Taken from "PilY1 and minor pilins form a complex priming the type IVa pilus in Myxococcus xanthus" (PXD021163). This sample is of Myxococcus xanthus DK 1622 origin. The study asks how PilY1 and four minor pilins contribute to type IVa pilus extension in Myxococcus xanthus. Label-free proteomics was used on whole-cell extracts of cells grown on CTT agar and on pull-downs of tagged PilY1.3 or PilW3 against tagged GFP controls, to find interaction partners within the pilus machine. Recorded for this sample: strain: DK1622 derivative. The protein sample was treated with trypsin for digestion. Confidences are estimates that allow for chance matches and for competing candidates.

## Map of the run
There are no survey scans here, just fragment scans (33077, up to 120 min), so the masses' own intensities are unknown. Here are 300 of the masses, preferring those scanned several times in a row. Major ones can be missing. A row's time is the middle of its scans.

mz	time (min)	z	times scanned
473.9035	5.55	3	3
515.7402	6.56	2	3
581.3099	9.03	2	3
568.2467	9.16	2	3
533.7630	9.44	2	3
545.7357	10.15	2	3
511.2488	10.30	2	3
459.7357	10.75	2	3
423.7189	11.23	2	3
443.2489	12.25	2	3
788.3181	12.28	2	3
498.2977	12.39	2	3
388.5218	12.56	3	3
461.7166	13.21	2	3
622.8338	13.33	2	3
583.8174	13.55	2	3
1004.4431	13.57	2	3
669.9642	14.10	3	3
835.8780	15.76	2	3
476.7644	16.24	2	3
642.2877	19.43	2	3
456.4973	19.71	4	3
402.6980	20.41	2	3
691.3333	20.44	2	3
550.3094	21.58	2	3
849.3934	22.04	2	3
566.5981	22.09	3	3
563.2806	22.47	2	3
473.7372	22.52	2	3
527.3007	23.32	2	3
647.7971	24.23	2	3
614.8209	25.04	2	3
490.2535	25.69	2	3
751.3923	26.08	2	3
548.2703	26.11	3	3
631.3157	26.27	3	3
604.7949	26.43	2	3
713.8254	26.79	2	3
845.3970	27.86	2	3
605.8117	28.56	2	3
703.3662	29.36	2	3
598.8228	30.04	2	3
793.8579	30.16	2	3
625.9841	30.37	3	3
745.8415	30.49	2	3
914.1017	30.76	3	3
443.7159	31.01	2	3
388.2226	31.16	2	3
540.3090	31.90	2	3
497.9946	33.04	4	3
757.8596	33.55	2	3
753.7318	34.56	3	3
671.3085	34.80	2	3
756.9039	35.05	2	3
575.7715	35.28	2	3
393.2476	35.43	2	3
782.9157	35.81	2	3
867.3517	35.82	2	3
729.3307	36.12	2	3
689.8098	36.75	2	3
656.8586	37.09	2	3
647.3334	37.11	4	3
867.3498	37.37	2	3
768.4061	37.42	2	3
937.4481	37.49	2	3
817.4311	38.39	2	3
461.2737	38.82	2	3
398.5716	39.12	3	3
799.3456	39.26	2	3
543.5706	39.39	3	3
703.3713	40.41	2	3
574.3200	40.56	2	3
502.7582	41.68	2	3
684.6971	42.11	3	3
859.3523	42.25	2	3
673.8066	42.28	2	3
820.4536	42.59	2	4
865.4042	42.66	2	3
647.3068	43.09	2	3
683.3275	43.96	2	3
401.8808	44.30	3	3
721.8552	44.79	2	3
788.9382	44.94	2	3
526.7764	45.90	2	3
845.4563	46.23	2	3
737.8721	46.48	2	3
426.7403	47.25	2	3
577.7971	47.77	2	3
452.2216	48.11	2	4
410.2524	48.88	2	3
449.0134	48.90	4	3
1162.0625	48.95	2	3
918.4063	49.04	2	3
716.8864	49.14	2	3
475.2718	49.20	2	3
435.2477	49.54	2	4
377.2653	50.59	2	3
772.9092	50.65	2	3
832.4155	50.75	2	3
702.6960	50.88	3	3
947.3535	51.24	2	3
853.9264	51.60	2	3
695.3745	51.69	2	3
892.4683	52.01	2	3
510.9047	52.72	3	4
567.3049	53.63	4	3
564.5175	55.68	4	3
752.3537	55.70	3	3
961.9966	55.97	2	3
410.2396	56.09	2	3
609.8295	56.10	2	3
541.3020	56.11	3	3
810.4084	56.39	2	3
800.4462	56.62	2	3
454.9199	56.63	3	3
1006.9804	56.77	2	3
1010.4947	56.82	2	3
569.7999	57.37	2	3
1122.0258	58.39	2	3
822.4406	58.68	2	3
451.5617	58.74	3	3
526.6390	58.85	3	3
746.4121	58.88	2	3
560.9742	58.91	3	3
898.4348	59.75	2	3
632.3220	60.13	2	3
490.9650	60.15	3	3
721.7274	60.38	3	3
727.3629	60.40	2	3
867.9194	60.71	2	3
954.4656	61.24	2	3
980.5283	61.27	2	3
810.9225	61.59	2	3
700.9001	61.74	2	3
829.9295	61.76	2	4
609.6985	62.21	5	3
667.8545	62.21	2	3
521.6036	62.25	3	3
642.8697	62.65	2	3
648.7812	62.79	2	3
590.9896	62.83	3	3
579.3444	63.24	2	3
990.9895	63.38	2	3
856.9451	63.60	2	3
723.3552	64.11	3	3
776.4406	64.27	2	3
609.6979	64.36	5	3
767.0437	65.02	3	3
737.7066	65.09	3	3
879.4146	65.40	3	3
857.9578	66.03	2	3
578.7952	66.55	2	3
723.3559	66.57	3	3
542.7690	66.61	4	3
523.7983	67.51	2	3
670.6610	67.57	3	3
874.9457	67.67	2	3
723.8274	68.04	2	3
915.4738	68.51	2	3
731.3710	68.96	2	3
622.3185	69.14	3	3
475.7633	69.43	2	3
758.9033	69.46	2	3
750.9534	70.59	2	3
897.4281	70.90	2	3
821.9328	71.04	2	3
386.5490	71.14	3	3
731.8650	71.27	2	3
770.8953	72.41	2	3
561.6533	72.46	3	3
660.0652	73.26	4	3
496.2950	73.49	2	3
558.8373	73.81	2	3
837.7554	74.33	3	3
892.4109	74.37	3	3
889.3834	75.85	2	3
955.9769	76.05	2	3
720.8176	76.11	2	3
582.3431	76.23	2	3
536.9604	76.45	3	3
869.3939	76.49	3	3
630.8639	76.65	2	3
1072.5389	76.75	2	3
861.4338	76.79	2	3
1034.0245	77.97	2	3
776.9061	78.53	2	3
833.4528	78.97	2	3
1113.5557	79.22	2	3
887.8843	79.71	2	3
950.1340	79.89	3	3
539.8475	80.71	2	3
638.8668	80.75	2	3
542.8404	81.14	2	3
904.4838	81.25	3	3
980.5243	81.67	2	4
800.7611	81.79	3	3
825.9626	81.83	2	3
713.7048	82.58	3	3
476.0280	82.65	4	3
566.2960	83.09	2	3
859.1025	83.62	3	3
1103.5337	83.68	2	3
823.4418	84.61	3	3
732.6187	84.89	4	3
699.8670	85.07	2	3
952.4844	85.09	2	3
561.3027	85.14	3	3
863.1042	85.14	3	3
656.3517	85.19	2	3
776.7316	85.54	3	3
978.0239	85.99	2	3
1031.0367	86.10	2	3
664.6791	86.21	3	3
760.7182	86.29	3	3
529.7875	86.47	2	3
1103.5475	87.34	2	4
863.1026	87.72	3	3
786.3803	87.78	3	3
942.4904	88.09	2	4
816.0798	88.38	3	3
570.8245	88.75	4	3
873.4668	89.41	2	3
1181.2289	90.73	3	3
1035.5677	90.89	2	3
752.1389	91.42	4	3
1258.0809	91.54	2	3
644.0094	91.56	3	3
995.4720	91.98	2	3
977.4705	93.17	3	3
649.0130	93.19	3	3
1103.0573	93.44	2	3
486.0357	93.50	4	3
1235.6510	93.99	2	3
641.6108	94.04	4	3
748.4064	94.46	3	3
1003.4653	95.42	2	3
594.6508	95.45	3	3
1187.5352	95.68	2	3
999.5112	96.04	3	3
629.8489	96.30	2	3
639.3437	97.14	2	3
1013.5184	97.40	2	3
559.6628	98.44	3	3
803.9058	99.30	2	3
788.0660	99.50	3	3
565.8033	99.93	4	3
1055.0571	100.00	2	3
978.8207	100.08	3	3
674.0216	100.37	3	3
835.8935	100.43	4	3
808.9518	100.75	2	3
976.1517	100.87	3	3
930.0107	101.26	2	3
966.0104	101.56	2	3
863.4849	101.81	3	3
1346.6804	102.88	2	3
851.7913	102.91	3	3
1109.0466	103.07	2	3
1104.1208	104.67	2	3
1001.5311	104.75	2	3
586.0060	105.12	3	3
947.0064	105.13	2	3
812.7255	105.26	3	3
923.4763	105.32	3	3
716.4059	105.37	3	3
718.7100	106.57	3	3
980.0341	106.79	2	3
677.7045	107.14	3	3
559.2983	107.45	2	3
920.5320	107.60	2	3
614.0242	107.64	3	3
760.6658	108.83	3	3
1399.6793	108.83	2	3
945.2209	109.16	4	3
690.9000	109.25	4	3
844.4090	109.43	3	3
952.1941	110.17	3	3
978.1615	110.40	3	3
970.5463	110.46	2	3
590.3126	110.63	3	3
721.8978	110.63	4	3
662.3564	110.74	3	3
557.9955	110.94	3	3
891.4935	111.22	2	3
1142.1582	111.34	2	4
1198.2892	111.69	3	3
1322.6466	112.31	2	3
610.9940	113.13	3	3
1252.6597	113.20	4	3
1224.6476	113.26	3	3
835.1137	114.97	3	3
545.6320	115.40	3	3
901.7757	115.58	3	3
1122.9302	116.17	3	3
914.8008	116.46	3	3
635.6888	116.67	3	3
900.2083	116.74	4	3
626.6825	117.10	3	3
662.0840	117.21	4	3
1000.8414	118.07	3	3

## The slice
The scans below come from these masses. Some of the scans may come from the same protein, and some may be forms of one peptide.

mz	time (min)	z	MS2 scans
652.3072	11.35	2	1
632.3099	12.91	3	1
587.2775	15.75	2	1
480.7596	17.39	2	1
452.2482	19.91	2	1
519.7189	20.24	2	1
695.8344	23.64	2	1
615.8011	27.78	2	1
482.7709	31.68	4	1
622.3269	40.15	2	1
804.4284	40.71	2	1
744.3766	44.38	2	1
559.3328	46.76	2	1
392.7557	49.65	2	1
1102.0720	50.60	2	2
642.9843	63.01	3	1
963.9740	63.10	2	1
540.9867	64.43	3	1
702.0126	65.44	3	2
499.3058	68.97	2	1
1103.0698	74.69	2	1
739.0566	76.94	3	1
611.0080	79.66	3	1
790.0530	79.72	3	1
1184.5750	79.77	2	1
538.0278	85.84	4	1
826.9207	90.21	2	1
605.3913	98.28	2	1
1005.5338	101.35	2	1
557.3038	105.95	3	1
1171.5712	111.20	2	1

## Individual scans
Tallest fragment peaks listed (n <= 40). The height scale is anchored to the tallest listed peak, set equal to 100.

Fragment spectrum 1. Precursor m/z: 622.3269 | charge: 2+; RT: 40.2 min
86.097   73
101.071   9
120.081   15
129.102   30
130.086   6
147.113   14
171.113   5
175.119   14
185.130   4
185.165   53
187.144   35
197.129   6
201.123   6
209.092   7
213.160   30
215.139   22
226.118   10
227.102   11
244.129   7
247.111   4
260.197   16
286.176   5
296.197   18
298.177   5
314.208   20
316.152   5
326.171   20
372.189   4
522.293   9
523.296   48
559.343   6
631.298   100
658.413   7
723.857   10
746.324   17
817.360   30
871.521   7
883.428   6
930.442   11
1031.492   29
Assignments: 175.12 (y1), 631.30 (y5), 316.15 (y5++), 746.32 (y6), 817.36 (y7), 930.44 (y8), 1031.49 (y9), 213.16 (b2), 314.21 (b3), 296.20 (b3-H2O), 185.17 (a2), 185.13 (internal LA), 187.14 (internal TL-CO), 197.13 (internal TL-H2O), 201.12 (internal VT), 215.14 (internal TL), 286.18 (internal TLA), 86.10 (immonium L/I), 101.07 (immonium Q)
Top hit: LVTLADPC(cam)QAR
Match confidence: very strong
From: DNA helicase (MXAN_0520, Q1DEY4)
Likely also present: DKQNVVALDIK, 2+, precursor 621.86. Ions: 147.11 (y1), 244.13 (b2), 260.20 (y2), 372.19 (b3), 559.34 (y5), 658.41 (y6), 871.52 (y8)

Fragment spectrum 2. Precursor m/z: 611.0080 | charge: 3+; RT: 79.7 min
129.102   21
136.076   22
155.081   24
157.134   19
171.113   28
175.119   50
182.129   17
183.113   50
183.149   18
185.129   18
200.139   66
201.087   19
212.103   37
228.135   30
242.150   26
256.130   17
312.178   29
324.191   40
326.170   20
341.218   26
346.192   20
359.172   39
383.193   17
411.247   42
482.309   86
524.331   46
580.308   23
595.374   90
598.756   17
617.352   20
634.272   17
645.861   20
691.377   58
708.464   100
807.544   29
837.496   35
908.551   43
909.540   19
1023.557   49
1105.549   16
Assignments: 175.12 (y1), 312.18 (y2), 411.25 (y3), 524.33 (y4), 595.37 (y5), 837.50 (y7), 1023.56 (y9), 617.35 (y11++), 645.86 (y12++), 228.14 (b2), 341.22 (b3), 324.19 (b3-NH3), 580.31 (b6-H2O), 1105.55 (b11-H2O), 200.14 (a2), 155.08 (internal GP), 157.13 (internal LA-CO), 185.13 (internal LA), 201.09 (internal AE), 326.17 (internal PLD), 383.19 (internal GPLD)
Top hit: QVLAEGPLDAELALVHR
Match confidence: very strong
From: DNA helicase (MXAN_0520, Q1DEY4)

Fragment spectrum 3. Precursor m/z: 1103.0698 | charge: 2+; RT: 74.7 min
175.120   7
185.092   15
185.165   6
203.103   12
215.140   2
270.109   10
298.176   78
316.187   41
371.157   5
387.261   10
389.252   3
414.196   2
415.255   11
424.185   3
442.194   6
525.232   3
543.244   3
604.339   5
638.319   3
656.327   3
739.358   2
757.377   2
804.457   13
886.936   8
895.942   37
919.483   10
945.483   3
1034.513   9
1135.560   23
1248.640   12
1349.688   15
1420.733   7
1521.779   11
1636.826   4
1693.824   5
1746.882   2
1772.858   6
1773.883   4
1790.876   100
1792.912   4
Assignments: 175.12 (y1), 389.25 (y3), 604.34 (y5), 804.46 (y7), 919.48 (y8), 1034.51 (y9), 1135.56 (y10), 1248.64 (y11), 1349.69 (y12), 1420.73 (y13), 1521.78 (y14), 1693.82 (y16), 1790.88 (y17), 895.94 (y17++), 945.48 (y18++), 203.10 (b2), 316.19 (b3), 415.26 (b4), 1772.86 (y17-H2O), 886.94 (y17-H2O++), 185.09 (b2-H2O), 298.18 (b3-H2O), 387.26 (a4), 215.14 (internal TL), 270.11 (internal PGD), 371.16 (internal PGDT), 442.19 (internal PGDTA), 543.24 (internal PGDTAT)
Top hit: TTLVPGDTATLTDDSLSQTLR
Match confidence: very strong
From: DNA helicase (MXAN_0520, Q1DEY4)

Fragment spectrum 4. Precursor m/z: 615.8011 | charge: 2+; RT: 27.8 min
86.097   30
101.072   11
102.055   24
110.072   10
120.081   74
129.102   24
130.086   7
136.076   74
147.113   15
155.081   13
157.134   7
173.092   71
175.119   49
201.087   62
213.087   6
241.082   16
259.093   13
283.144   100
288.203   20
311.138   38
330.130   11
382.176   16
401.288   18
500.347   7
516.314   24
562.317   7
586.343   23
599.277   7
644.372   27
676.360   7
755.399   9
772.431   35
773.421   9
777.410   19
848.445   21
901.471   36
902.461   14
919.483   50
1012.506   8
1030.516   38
Assignments: 175.12 (y1), 288.20 (y2), 401.29 (y3), 516.31 (y4), 644.37 (y5), 772.43 (y6), 901.47 (y7), 1030.52 (y8), 201.09 (b2), 330.13 (b3), 755.40 (y6-NH3), 1012.51 (y8-H2O), 173.09 (a2), 241.08 (internal EE-H2O), 259.09 (internal EE), 86.10 (immonium L/I), 101.07 (immonium Q), 102.06 (immonium E)
Top hit: AEEEQQDLLR
Match confidence: very strong
From: DNA helicase (MXAN_0520, Q1DEY4)
Likely also present: FYAATNSSQLK, 2+, precursor 615.31. Ions: 147.11 (y1), 311.14 (b2), 382.18 (b3), 562.32 (y5), 676.36 (y6), 777.41 (y7), 848.45 (y8), 919.48 (y9)

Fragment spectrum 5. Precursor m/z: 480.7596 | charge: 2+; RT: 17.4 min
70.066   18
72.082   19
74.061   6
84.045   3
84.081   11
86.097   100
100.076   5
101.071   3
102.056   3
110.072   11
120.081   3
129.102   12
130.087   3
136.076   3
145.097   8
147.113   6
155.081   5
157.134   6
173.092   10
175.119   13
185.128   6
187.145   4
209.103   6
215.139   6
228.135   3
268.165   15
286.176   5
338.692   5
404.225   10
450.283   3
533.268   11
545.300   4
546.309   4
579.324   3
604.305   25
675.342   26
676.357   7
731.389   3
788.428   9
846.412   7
Assignments: 175.12 (y1), 404.23 (y4), 533.27 (y5), 604.31 (y6), 675.34 (y7), 788.43 (y8), 173.09 (b2), 286.18 (b3), 155.08 (b2-H2O), 268.17 (b3-H2O), 145.10 (a2), 157.13 (internal LA-CO), 185.13 (internal LA), 187.15 (internal TL-CO), 215.14 (internal TL), 74.06 (immonium T), 84.05 (immonium E-H2O), 86.10 (immonium L/I), 102.06 (immonium E)
Top hit: ATLAAEASAR
Match confidence: very strong
From: DNA helicase (MXAN_0520, Q1DEY4)

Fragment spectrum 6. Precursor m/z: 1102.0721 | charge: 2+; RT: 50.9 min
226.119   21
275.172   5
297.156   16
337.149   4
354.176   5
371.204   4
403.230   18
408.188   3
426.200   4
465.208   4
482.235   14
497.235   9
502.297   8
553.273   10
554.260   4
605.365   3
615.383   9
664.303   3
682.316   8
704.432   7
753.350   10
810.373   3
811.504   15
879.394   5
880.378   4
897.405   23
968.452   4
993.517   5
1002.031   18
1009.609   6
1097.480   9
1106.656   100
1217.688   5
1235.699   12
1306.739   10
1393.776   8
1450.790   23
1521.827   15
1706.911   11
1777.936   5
Assignments: 275.17 (y3), 403.23 (y5), 502.30 (y6), 615.38 (y7), 811.50 (y9), 1009.61 (y11), 1106.66 (y12), 1235.70 (y13), 1306.74 (y14), 1393.78 (y15), 1450.79 (y16), 1521.83 (y17), 1706.91 (y19), 1777.94 (y20), 1002.03 (y22++), 426.20 (b4), 497.24 (b5), 554.26 (b6), 682.32 (b7), 753.35 (b8), 810.37 (b9), 897.41 (b10), 968.45 (b11), 1097.48 (b12), 1217.69 (y13-H2O), 993.52 (y22-NH3++), 408.19 (b4-H2O), 664.30 (b7-H2O), 879.39 (b10-H2O), 880.38 (b10-NH3), 226.12 (internal PQ), 297.16 (internal PQA), 354.18 (internal PQAG), 482.24 (internal PQAGQ), 553.27 (internal PQAGQA), 605.37 (internal PPTPVL)
Top hit: AEPQAGQAGSAEPPTPVLVGAGAK
Match confidence: very strong
From: Bactofilin BacP (bacP, Q1D3H2)

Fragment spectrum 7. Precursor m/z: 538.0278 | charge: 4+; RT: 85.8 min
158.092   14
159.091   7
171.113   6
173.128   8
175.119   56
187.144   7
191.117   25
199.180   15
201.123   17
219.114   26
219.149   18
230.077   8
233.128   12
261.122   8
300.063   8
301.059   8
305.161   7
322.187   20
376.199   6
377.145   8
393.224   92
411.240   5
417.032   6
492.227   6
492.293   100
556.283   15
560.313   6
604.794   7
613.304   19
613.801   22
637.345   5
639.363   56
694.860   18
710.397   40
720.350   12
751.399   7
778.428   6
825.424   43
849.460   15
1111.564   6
Assignments: 175.12 (y1), 322.19 (y2), 393.22 (y3), 492.29 (y4), 639.36 (y5), 710.40 (y6), 825.42 (y7), 778.43 (b6), 849.46 (b7), 1111.56 (b9), 556.28 (b9++), 613.30 (b10++), 720.35 (b12++), 158.09 (y1-NH3), 305.16 (y2-NH3), 376.20 (y3-NH3), 604.79 (b10-NH3++), 171.11 (internal VA), 191.12 (internal FA-CO), 219.11 (internal FA), 230.08 (internal DN), 233.13 (internal PY-CO), 261.12 (internal PY), 377.15 (internal FDN), 613.80 (b10++ iso1)
Top hit: KKNPYFAFDNVDAFVAFR
Match confidence: very strong
From: Metallo-beta-lactamase family protein (MXAN_2490, Q1D9G4)

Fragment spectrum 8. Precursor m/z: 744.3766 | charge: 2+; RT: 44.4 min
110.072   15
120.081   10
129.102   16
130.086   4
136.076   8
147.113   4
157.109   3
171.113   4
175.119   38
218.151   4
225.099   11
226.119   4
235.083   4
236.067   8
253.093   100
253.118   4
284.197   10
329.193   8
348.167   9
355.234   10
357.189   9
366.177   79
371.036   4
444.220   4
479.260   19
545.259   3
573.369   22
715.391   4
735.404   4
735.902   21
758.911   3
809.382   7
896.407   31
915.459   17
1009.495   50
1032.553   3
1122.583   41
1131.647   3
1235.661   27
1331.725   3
Assignments: 175.12 (y1), 444.22 (y4), 809.38 (y7), 896.41 (y8), 1009.50 (y9), 1122.58 (y10), 1235.66 (y11), 253.09 (b2), 366.18 (b3), 479.26 (b4), 157.11 (y1-H2O), 235.08 (b2-H2O), 348.17 (b3-H2O), 225.10 (a2), 110.07 (immonium H), 136.08 (immonium Y)
Top hit: DHLIISTTYGPDR
Match confidence: very strong
From: DNA helicase (MXAN_0520, Q1DEY4)

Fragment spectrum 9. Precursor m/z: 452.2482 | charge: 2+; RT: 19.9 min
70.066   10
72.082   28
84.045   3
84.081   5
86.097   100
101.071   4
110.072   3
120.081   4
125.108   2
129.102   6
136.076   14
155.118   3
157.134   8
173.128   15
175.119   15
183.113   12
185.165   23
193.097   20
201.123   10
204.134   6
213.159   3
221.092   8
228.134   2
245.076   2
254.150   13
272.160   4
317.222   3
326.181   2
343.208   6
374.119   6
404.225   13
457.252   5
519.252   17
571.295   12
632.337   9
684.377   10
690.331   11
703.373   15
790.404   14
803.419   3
Assignments: 175.12 (y1), 404.23 (y4), 519.25 (y5), 632.34 (y6), 703.37 (y7), 790.40 (y8), 201.12 (b2), 272.16 (b3), 183.11 (b2-H2O), 254.15 (b3-H2O), 173.13 (a2), 86.10 (immonium L/I)
Top hit: LSAIDSAAR
Match confidence: very strong
From: DNA helicase (MXAN_0520, Q1DEY4)
Likely also present: GYLNNPAR, 2+, precursor 452.74. Ions: 221.09 (b2), 343.21 (y3), 457.25 (y4), 571.30 (y5), 684.38 (y6)

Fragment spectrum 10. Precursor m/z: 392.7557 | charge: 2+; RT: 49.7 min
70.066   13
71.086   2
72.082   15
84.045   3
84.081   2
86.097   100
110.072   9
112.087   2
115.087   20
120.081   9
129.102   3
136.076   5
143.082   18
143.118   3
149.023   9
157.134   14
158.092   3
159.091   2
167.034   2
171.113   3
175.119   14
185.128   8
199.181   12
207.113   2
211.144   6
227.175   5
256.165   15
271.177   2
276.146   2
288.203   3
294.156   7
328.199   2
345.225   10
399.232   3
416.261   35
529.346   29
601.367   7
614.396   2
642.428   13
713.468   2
Assignments: 175.12 (y1), 288.20 (y2), 345.23 (y3), 416.26 (y4), 529.35 (y5), 642.43 (y6), 713.47 (y7), 143.08 (b2), 256.17 (b3), 158.09 (y1-NH3), 271.18 (y2-NH3), 328.20 (y3-NH3), 399.23 (y4-NH3), 115.09 (a2), 143.12 (internal GL-CO), 157.13 (internal AL-CO), 171.11 (internal GL), 185.13 (internal AL), 199.18 (internal LL-CO), 227.18 (internal LL), 86.10 (immonium L/I), 112.09 (immonium R-NH3)
Top hit: AALLAGLR
Match confidence: very strong
From: DNA helicase (MXAN_0520, Q1DEY4)

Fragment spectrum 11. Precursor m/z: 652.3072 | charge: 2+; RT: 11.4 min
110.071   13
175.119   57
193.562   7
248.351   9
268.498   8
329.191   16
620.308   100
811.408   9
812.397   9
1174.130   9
Assignments: 175.12 (y1), 329.19 (y3), 620.31 (prec-CH4SO++)
Top hit: GRVDM(ox)GDVEPGR
Match confidence: weak
From: Bactofilin BacP (bacP, Q1D3H2), if the peptide is right

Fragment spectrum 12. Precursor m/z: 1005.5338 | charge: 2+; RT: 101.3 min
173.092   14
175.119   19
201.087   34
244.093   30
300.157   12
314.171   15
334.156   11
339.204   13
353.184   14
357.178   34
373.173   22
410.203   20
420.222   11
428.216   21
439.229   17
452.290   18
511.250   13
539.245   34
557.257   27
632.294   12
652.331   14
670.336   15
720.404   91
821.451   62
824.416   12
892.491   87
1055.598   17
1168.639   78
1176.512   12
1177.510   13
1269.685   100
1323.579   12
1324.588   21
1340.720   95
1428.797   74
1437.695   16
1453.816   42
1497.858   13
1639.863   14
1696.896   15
Assignments: 175.12 (y1), 439.23 (y3), 720.40 (y6), 821.45 (y7), 892.49 (y8), 1168.64 (y10), 1269.69 (y11), 1340.72 (y12), 1453.82 (y13), 1639.86 (y15), 1696.90 (y16), 201.09 (b2), 314.17 (b3), 428.22 (b5), 557.26 (b6), 670.34 (b7), 353.18 (b4-H2O), 410.20 (b5-H2O), 539.25 (b6-H2O), 652.33 (b7-H2O), 824.42 (b9-H2O), 173.09 (a2), 244.09 (internal GGE), 300.16 (internal GEL), 357.18 (internal LGGE)
Top hit: EALGGELATYLATPLATYR
Match confidence: very strong
From: DNA helicase (MXAN_0520, Q1DEY4)

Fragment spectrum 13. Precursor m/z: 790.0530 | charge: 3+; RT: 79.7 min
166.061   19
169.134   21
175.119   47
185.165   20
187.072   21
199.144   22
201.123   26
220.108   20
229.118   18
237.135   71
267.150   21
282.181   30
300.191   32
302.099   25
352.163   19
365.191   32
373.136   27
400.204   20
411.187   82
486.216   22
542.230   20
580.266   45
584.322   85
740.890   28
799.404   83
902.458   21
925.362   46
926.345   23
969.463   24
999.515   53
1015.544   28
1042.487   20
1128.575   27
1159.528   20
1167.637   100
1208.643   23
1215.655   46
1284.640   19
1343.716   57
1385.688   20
Assignments: 175.12 (y1), 799.40 (y8), 400.20 (y8++), 1042.49 (y11), 1385.69 (y14), 187.07 (b2), 302.10 (b3), 373.14 (b4), 486.22 (b5), 282.18 (internal LVS-H2O), 300.19 (internal LVS)
Top hit: DADALVSPDVPVFGADPQAEGAAR
Match confidence: strong
From: DNA helicase (MXAN_0520, Q1DEY4)

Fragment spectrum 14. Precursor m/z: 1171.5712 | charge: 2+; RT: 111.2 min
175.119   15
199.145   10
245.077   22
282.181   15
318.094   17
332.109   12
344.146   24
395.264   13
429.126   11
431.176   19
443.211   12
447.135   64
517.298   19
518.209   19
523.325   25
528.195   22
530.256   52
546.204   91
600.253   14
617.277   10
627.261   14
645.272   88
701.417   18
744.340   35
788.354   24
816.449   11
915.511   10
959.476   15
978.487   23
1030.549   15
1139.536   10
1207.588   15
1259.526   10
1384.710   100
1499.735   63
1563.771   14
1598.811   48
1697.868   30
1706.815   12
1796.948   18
Assignments: 517.30 (y5), 701.42 (y7), 816.45 (y8), 915.51 (y9), 1030.55 (y10), 1384.71 (y13), 1499.74 (y14), 1598.81 (y15), 1697.87 (y16), 1796.95 (y17), 318.09 (b3), 447.14 (b4), 546.20 (b5), 645.27 (b6), 744.34 (b7), 429.13 (b4-H2O), 528.20 (b5-H2O), 627.26 (b6-H2O), 518.21 (a5), 617.28 (a6), 199.15 (internal VV), 245.08 (internal DE), 332.11 (internal SDE), 344.15 (internal DEV), 431.18 (internal SDEV), 443.21 (internal DEVV)
Top hit: DSDEVVVVDPAWDVDAIAEAVK
Match confidence: very strong
From: Metallo-beta-lactamase family protein (MXAN_2490, Q1D9G4)

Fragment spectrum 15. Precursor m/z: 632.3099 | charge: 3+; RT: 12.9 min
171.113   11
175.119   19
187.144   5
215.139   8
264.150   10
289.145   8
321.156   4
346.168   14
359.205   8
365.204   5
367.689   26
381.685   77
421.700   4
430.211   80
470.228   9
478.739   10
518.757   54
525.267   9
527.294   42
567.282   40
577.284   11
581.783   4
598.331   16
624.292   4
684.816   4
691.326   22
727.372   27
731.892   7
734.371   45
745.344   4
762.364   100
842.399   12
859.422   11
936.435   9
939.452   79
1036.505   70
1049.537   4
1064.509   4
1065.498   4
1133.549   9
Assignments: 175.12 (y1), 359.21 (y3), 527.29 (y5), 264.15 (y5++), 598.33 (y6), 727.37 (y7), 842.40 (y8), 421.70 (y8++), 939.45 (y9), 470.23 (y9++), 1036.51 (y10), 518.76 (y10++), 1133.55 (y11), 567.28 (y11++), 365.20 (b3), 577.28 (b5), 289.15 (b5++), 691.33 (b6), 346.17 (b6++), 762.36 (b7), 381.69 (b7++), 859.42 (b8), 430.21 (b8++), 478.74 (b9++), 684.82 (b13++), 745.34 (b7-NH3), 734.37 (a7)
Top hit: HARPDNAPPPDEAPAPSR
Match confidence: very strong
From: DNA helicase (MXAN_0520, Q1DEY4)

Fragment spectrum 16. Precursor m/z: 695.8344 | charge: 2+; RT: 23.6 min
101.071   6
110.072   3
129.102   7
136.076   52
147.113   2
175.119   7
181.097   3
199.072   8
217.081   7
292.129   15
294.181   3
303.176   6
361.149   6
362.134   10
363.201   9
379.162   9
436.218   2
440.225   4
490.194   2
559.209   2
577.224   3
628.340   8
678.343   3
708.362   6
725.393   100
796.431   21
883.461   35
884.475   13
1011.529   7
Assignments: 175.12 (y1), 303.18 (y3), 628.34 (y6), 725.39 (y7), 363.20 (y7++), 796.43 (y8), 883.46 (y9), 1011.53 (y10), 217.08 (b2), 708.36 (y7-NH3), 199.07 (b2-H2O), 362.13 (b3-H2O), 490.19 (b4-H2O), 577.22 (b5-H2O), 292.13 (internal YQ), 294.18 (internal PPV), 361.15 (internal SYQ-H2O), 379.16 (internal SYQ), 101.07 (immonium Q), 136.08 (immonium Y)
Top hit: ESYQSAPPVEAGR
Match confidence: very strong
From: DNA helicase (MXAN_0520, Q1DEY4)

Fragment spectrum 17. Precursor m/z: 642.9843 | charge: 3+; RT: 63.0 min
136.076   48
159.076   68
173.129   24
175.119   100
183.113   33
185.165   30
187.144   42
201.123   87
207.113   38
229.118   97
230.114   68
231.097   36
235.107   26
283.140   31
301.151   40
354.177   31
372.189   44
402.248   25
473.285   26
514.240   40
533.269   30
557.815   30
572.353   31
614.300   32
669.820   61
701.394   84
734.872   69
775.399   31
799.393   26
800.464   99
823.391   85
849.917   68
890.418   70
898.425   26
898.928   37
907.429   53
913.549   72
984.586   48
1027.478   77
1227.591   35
Assignments: 175.12 (y1), 533.27 (y5), 775.40 (y7), 890.42 (y8), 1027.48 (y9), 514.24 (y9++), 1227.59 (y11), 614.30 (y11++), 734.87 (y13++), 799.39 (y14++), 849.92 (y15++), 907.43 (y16++), 229.12 (b2), 669.82 (y12-NH3++), 898.43 (y16-H2O++), 201.12 (a2), 231.10 (internal TE), 898.93 (y16-H2O++ iso1)
Top hit: IDTELQSLHDELTAADR
Match confidence: very strong
From: DNA helicase (MXAN_0520, Q1DEY4)
Likely also present: SAAAALVEVAVQR, 2+, precursor 642.87. Ions: 159.08 (b2), 230.11 (b3), 301.15 (b4), 372.19 (b5), 402.25 (y3), 473.29 (y4), 572.35 (y5), 701.39 (y6), 800.46 (y7), 913.55 (y8), 984.59 (y9)

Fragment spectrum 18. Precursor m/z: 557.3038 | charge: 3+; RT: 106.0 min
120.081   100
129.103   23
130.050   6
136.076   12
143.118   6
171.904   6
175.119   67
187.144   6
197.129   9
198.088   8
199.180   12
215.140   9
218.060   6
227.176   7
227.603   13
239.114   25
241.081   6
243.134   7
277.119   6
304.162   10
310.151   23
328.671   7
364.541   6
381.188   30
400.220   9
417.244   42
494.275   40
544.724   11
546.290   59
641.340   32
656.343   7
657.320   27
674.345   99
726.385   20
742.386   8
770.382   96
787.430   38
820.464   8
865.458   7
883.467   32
Assignments: 175.12 (y1), 304.16 (y2), 417.24 (y3), 546.29 (y4), 674.35 (y5), 787.43 (y6), 239.11 (b2), 310.15 (b3), 381.19 (b4), 494.28 (b5), 641.34 (b6), 770.38 (b7), 883.47 (b8), 400.22 (y3-NH3), 657.32 (y5-NH3), 328.67 (y5-H2O++), 865.46 (b8-H2O), 742.39 (a7), 199.18 (internal LL-CO), 215.14 (internal EL-CO), 227.18 (internal LL), 243.13 (internal EL), 277.12 (internal FE), 120.08 (immonium F)
Top hit: THAALFELLQELER
Match confidence: very strong
From: DNA helicase (MXAN_0520, Q1DEY4)

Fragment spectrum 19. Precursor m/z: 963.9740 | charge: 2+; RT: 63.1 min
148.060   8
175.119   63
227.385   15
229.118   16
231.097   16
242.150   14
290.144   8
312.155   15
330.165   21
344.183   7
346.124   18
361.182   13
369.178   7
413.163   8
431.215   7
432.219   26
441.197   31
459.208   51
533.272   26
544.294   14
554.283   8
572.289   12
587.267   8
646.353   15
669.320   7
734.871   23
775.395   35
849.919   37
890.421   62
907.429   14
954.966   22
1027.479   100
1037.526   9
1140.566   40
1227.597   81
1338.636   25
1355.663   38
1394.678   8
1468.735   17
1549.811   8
Same neutral mass as scan 17, at another charge and at about the same time. The peaks in common include that scan's y5, y7, y8, y9, y11, y13++, y15++ and y16++.
Assignments: 175.12 (y1), 290.14 (y2), 361.18 (y3), 432.22 (y4), 533.27 (y5), 646.35 (y6), 775.40 (y7), 890.42 (y8), 1027.48 (y9), 1140.57 (y10), 1227.60 (y11), 1355.66 (y12), 1468.74 (y13), 734.87 (y13++), 849.92 (y15++), 907.43 (y16++), 229.12 (b2), 330.17 (b3), 459.21 (b4), 572.29 (b5), 1037.53 (b9), 1394.68 (b12), 1338.64 (y12-NH3), 669.32 (y12-H2O++), 312.16 (b3-H2O), 441.20 (b4-H2O), 554.28 (b5-H2O), 431.22 (a4), 544.29 (a5), 954.97 (prec-H2O++), 231.10 (internal TE), 242.15 (internal LQ), 344.18 (internal TEL), 346.12 (internal DTE)
Top hit: IDTELQSLHDELTAADR
Match confidence: very strong
From: DNA helicase (MXAN_0520, Q1DEY4)

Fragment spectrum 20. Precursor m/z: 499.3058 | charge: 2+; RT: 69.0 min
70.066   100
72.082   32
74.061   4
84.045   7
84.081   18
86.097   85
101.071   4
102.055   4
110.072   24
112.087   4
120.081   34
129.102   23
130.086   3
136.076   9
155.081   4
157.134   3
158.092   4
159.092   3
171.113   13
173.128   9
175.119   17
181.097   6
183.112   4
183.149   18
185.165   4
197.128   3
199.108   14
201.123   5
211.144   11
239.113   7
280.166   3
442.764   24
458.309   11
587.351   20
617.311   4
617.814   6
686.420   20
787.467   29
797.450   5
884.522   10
Assignments: 175.12 (y1), 458.31 (y4), 587.35 (y5), 686.42 (y6), 787.47 (y7), 884.52 (y8), 442.76 (y8++), 211.14 (b2), 158.09 (y1-NH3), 183.15 (a2), 171.11 (internal GL), 173.13 (internal TV-CO), 181.10 (internal PT-H2O), 183.11 (internal TV-H2O), 199.11 (internal PT), 201.12 (internal TV), 70.07 (immonium P), 72.08 (immonium V), 74.06 (immonium T), 84.05 (immonium E-H2O), 86.10 (immonium L/I), 102.06 (immonium E), 112.09 (immonium R-NH3)
Top hit: LPTVEGLLR
Match confidence: very strong
From: DNA helicase (MXAN_0520, Q1DEY4)

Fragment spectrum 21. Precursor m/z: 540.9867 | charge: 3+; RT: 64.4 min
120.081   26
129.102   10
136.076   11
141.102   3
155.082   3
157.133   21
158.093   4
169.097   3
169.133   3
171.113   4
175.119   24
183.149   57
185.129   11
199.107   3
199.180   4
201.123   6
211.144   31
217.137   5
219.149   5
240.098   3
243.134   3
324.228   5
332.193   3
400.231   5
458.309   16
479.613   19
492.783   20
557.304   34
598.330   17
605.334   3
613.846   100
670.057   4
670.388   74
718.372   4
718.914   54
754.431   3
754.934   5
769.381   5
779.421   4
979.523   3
Assignments: 175.12 (y1), 458.31 (y4), 670.39 (y6), 492.78 (y9++), 557.30 (y10++), 613.85 (y11++), 718.91 (y13++), 479.61 (y13+++), 754.43 (y14++), 185.13 (b2), 158.09 (y1-NH3), 605.33 (y11-NH3++), 157.13 (a2), 141.10 (internal AP-CO), 169.10 (internal AP), 183.15 (internal PL-CO), 211.14 (internal PL), 243.13 (internal LE), 324.23 (internal PLL), 754.93 (y14++ iso1)
Top hit: LAPLLESARPDVLAR
Match confidence: very strong
From: DNA helicase (MXAN_0520, Q1DEY4)

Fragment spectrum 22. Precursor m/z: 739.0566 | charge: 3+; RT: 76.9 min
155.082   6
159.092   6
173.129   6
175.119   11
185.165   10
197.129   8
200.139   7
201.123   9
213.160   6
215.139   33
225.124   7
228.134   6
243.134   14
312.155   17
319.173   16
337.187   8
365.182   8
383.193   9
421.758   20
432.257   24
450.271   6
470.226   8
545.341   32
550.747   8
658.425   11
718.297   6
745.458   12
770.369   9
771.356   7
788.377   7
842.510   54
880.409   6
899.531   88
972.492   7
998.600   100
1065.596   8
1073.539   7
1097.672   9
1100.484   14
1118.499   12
Assignments: 175.12 (y1), 319.17 (y3), 432.26 (y4), 545.34 (y5), 658.43 (y6), 745.46 (y7), 842.51 (y8), 421.76 (y8++), 899.53 (y9), 450.27 (y9++), 998.60 (y10), 1097.67 (y11), 243.13 (b2), 788.38 (b8), 1118.50 (b11), 225.12 (b2-H2O), 312.16 (b3-H2O), 383.19 (b4-H2O), 470.23 (b5-H2O), 770.37 (b8-H2O), 771.36 (b8-NH3), 1100.48 (b11-H2O), 215.14 (a2), 155.08 (internal GP), 173.13 (internal LS-CO), 201.12 (internal LS)
Top hit: ELSASSNVDNTVVGPSILISGR
Match confidence: very strong
From: Bactofilin BacP (bacP, Q1D3H2)

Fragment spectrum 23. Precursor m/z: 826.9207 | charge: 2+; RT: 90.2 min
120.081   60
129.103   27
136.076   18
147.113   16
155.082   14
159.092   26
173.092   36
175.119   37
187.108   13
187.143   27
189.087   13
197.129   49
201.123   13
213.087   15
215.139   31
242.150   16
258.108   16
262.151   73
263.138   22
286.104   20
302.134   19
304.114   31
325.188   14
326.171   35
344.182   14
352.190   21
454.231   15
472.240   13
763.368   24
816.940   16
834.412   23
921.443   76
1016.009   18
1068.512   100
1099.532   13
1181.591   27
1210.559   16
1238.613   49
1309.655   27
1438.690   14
Assignments: 175.12 (y1), 262.15 (y2), 763.37 (y6), 834.41 (y7), 921.44 (y8), 1068.51 (y9), 1181.59 (y10), 1238.61 (y11), 1309.66 (y12), 1438.69 (y13), 215.14 (b2), 344.18 (b3), 472.24 (b5), 197.13 (b2-H2O), 326.17 (b3-H2O), 454.23 (b5-H2O), 187.14 (a2), 242.15 (internal AGL), 258.11 (internal EAG), 302.13 (internal TEA), 120.08 (immonium F), 159.09 (immonium W)
Top hit: LTEAGLFSASWLDSR
Match confidence: very strong
From: DNA helicase (MXAN_0520, Q1DEY4)

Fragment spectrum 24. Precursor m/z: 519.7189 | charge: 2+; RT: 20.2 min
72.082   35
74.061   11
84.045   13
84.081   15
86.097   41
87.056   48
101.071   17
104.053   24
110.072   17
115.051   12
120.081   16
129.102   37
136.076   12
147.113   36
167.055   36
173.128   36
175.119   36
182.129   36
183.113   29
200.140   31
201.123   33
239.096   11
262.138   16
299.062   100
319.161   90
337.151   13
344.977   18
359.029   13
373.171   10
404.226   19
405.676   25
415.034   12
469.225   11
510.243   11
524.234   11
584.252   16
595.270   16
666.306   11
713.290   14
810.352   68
Assignments: 175.12 (y1), 469.23 (y3), 584.25 (y4), 713.29 (y5), 810.35 (y6), 405.68 (y6++), 115.05 (b2), 87.06 (a2), 84.05 (immonium E-H2O), 104.05 (immonium M), 136.08 (immonium Y)
Top hit: GGNPEDMYR
Match confidence: very strong
From: Metallo-beta-lactamase family protein (MXAN_2490, Q1D9G4)

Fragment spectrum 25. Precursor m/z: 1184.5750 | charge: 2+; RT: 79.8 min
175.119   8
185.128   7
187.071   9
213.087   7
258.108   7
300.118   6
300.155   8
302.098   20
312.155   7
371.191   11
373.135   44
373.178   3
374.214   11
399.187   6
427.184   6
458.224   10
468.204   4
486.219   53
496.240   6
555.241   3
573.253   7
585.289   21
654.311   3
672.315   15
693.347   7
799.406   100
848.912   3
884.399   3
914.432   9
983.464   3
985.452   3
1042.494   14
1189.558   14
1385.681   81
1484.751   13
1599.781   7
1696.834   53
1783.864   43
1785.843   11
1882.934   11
Same neutral mass as scan 13, in a different charge state and at about the same time. Recurring here: scan 13's b2, b3, b4, b5, y1, y8, y11 and y14.
Assignments: 175.12 (y1), 374.21 (y4), 799.41 (y8), 914.43 (y9), 1042.49 (y11), 1189.56 (y12), 1385.68 (y14), 693.35 (y14++), 1484.75 (y15), 1599.78 (y16), 1696.83 (y17), 848.91 (y17++), 1783.86 (y18), 1882.93 (y19), 187.07 (b2), 302.10 (b3), 373.14 (b4), 486.22 (b5), 585.29 (b6), 672.32 (b7), 884.40 (b9), 983.46 (b10), 468.20 (b5-H2O), 654.31 (b7-H2O), 458.22 (a5), 185.13 (internal AL), 213.09 (internal PD), 258.11 (internal ADA), 300.12 (internal SPD), 300.16 (internal DAL), 312.16 (internal PDV), 371.19 (internal ADAL), 399.19 (internal VSPD)
Top hit: DADALVSPDVPVFGADPQAEGAAR
Match confidence: very strong
From: DNA helicase (MXAN_0520, Q1DEY4)

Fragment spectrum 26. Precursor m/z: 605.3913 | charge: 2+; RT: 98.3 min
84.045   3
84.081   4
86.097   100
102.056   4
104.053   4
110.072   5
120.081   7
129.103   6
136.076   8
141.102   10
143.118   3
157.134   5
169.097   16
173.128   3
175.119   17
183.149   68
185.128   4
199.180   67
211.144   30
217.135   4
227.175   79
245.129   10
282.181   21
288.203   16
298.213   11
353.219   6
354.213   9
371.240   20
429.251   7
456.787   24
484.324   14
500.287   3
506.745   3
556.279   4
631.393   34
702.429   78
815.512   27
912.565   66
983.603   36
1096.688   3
Assignments: 175.12 (y1), 371.24 (y3), 484.32 (y4), 631.39 (y5), 702.43 (y6), 815.51 (y7), 912.57 (y8), 456.79 (y8++), 983.60 (y9), 1096.69 (y10), 227.18 (b2), 298.21 (b3), 354.21 (y3-NH3), 199.18 (a2), 141.10 (internal AP-CO), 157.13 (internal LA-CO), 169.10 (internal AP), 183.15 (internal PI-CO), 185.13 (internal LA), 211.14 (internal PI), 282.18 (internal LAP), 353.22 (internal APIA), 429.25 (internal PIAF), 86.10 (immonium L/I), 120.08 (immonium F)
Top hit: ILAPIAFIPVR
Match confidence: very strong
From: DNA helicase (MXAN_0520, Q1DEY4)

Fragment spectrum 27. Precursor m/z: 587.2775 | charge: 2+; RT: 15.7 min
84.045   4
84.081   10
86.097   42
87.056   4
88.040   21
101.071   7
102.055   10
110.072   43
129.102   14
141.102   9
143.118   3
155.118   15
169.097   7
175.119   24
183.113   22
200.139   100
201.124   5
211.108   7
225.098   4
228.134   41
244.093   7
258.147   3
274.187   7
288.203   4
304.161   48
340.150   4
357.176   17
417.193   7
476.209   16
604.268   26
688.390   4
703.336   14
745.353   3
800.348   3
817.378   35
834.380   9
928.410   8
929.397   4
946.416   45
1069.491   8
Assignments: 175.12 (y1), 304.16 (y2), 476.21 (y4), 604.27 (y5), 703.34 (y6), 817.38 (y7), 946.42 (y8), 228.13 (b2), 357.18 (b3), 800.35 (y7-NH3), 928.41 (y8-H2O), 929.40 (y8-NH3), 211.11 (b2-NH3), 340.15 (b3-NH3), 87.06 (a1), 200.14 (a2), 244.09 (internal EN), 84.05 (immonium E-H2O), 86.10 (immonium L/I), 88.04 (immonium D), 101.07 (immonium Q), 102.06 (immonium E)
Top hit: NLENVQGDER
Match confidence: very strong
From: DNA helicase (MXAN_0520, Q1DEY4)

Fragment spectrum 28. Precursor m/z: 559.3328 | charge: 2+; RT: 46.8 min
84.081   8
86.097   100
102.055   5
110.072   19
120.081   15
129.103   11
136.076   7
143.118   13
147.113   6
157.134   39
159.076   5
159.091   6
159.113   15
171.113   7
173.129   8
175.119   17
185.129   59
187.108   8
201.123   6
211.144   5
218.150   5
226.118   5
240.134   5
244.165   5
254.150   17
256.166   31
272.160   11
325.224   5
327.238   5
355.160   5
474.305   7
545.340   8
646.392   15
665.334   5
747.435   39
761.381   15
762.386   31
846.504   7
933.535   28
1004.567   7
Assignments: 175.12 (y1), 474.31 (y4), 545.34 (y5), 646.39 (y6), 747.44 (y7), 846.50 (y8), 933.54 (y9), 1004.57 (y10), 185.13 (b2), 272.16 (b3), 254.15 (b3-H2O), 157.13 (a2), 244.17 (a3), 159.08 (internal AS), 159.11 (internal SV-CO), 173.13 (internal VT-CO), 187.11 (internal SV), 201.12 (internal VT), 86.10 (immonium L/I)
Top hit: LASVTTALVSR
Match confidence: very strong
From: DNA helicase (MXAN_0520, Q1DEY4)

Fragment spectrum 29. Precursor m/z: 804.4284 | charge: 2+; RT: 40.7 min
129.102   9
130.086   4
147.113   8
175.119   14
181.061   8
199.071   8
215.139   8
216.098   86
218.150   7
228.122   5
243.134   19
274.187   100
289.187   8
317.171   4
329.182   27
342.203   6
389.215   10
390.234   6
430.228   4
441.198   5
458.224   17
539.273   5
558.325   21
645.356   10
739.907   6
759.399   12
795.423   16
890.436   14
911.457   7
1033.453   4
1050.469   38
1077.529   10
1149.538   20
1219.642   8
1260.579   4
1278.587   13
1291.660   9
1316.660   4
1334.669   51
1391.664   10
Assignments: 175.12 (y1), 274.19 (y2), 389.22 (y3), 911.46 (y9), 739.91 (y15++), 243.13 (b2), 1219.64 (b13), 1334.67 (b14), 1316.66 (b14-H2O), 215.14 (a2), 795.42 (prec-H2O++)
Top hit: ELGGALRPVGPGDDVR
Match confidence: strong
From: Metallo-beta-lactamase family protein (MXAN_2490, Q1D9G4)
Likely also present: SQLEVC(cam)MNSPATAAK, 2+, precursor 803.88. Ions: 147.11 (y1), 216.10 (b2), 218.15 (y2), 289.19 (y3), 329.18 (b3), 390.23 (y4), 458.22 (b4), 558.33 (y6), 645.36 (y7), 759.40 (y8), 890.44 (y9), 1050.47 (y10), 1149.54 (y11), 1278.59 (y12), 1391.66 (y13)

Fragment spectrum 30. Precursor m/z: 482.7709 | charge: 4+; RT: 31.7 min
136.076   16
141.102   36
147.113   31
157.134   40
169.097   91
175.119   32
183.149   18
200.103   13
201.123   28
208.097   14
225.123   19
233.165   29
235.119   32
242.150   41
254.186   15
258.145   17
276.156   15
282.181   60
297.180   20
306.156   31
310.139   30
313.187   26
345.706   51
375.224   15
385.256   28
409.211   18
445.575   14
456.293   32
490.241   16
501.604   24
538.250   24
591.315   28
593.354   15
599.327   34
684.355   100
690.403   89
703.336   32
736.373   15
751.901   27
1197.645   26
Assignments: 175.12 (y1), 385.26 (y3), 456.29 (y4), 593.35 (y5), 297.18 (y5++), 690.40 (y6), 345.71 (y6++), 1197.65 (y11), 599.33 (y11++), 445.58 (y12+++), 751.90 (y14++), 501.60 (y14+++), 242.15 (b2), 313.19 (b3), 225.12 (b2-NH3), 282.18 (internal AIP), 306.16 (internal PAH), 490.24 (internal PAHPS)
Top hit: LQAIPAHPSHSVPHAPLR
Match confidence: very strong
From: DNA helicase (MXAN_0520, Q1DEY4)

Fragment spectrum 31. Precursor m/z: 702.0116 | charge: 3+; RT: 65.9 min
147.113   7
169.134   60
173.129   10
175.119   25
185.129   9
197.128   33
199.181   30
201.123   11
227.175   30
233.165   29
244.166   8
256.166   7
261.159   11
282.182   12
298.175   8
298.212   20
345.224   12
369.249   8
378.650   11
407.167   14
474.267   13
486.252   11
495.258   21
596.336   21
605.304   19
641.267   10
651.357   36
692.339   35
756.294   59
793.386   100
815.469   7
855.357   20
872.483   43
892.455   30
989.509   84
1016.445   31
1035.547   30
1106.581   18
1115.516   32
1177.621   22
Assignments: 175.12 (y1), 345.22 (y3), 474.27 (y4), 605.30 (y5), 692.34 (y6), 793.39 (y7), 892.46 (y8), 989.51 (y9), 495.26 (y9++), 261.16 (b2), 1016.45 (b9), 1115.52 (b10), 486.25 (y9-H2O++), 233.17 (a2), 169.13 (internal VP-CO), 173.13 (internal VT-CO), 197.13 (internal VP), 201.12 (internal VT), 298.18 (internal PVT), 407.17 (internal PGHD), 641.27 (internal PGHDYA)
Top hit: LFPGHDYADVPVTSMEAVR
Match confidence: very strong
From: Metallo-beta-lactamase family protein (MXAN_2490, Q1D9G4)

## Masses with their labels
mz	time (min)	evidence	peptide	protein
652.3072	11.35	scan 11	GRVDM(ox)GDVEPGR (uncertain)	bacP, if the peptide is right
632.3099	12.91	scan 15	HARPDNAPPPDEAPAPSR	DNA helicase (Q1DEY4)
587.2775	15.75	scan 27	NLENVQGDER	DNA helicase (Q1DEY4)
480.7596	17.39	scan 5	ATLAAEASAR	DNA helicase (Q1DEY4)
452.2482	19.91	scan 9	LSAIDSAAR	DNA helicase (Q1DEY4)
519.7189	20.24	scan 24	GGNPEDMYR	Metallo-beta-lactamase family protein (Q1D9G4)
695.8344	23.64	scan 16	ESYQSAPPVEAGR	DNA helicase (Q1DEY4)
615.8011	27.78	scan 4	AEEEQQDLLR	DNA helicase (Q1DEY4)
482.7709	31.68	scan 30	LQAIPAHPSHSVPHAPLR	DNA helicase (Q1DEY4)
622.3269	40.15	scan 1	LVTLADPC(cam)QAR	DNA helicase (Q1DEY4)
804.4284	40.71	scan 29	ELGGALRPVGPGDDVR	Metallo-beta-lactamase family protein (Q1D9G4)
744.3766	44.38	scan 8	DHLIISTTYGPDR	DNA helicase (Q1DEY4)
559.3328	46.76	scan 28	LASVTTALVSR	DNA helicase (Q1DEY4)
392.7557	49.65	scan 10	AALLAGLR	DNA helicase (Q1DEY4)
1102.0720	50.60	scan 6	AEPQAGQAGSAEPPTPVLVGAGAK	bacP
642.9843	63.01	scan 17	IDTELQSLHDELTAADR	DNA helicase (Q1DEY4)
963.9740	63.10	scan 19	IDTELQSLHDELTAADR	DNA helicase (Q1DEY4)
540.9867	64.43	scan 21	LAPLLESARPDVLAR	DNA helicase (Q1DEY4)
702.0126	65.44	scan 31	LFPGHDYADVPVTSMEAVR	Metallo-beta-lactamase family protein (Q1D9G4)
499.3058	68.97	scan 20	LPTVEGLLR	DNA helicase (Q1DEY4)
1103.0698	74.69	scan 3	TTLVPGDTATLTDDSLSQTLR	DNA helicase (Q1DEY4)
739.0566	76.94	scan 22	ELSASSNVDNTVVGPSILISGR	bacP
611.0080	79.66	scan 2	QVLAEGPLDAELALVHR	DNA helicase (Q1DEY4)
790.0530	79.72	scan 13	DADALVSPDVPVFGADPQAEGAAR	DNA helicase (Q1DEY4)
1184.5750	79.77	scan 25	DADALVSPDVPVFGADPQAEGAAR	DNA helicase (Q1DEY4)
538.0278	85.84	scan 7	KKNPYFAFDNVDAFVAFR	Metallo-beta-lactamase family protein (Q1D9G4)
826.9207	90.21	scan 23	LTEAGLFSASWLDSR	DNA helicase (Q1DEY4)
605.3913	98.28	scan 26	ILAPIAFIPVR	DNA helicase (Q1DEY4)
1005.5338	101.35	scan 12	EALGGELATYLATPLATYR	DNA helicase (Q1DEY4)
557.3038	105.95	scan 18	THAALFELLQELER	DNA helicase (Q1DEY4)
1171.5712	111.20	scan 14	DSDEVVVVDPAWDVDAIAEAVK	Metallo-beta-lactamase family protein (Q1D9G4)

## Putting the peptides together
- Scans 1, 2, 3, 4, 5, 8, 9, 10, 12, 13, 15, 16, 17, 18, 19, 20, 21, 23, 25, 26, 27, 28 and 30: 21 peptides of DNA helicase (MXAN_0520, Q1DEY4). These scans cover residues 129-156, 201-211, 375-385, 490-506, 577-595, 598-630, 637-651, 675-691, 767-801, 824-831, 847-861, 871-890, 926-935, 1161-1178, 1264-1286 and 1326-1338 of its 1516 residues.
- Scans 6 and 22: 2 peptides of Bactofilin BacP (bacP, Q1D3H2). These scans cover residues 6-27 and 207-230 of its 240 residues. Scan 11 may belong here too.
- Scans 7, 14, 24, 29 and 31: 5 peptides of Metallo-beta-lactamase family protein (MXAN_2490, Q1D9G4). These scans cover residues 25-46, 94-109, 154-162 and 177-213 of its 218 residues.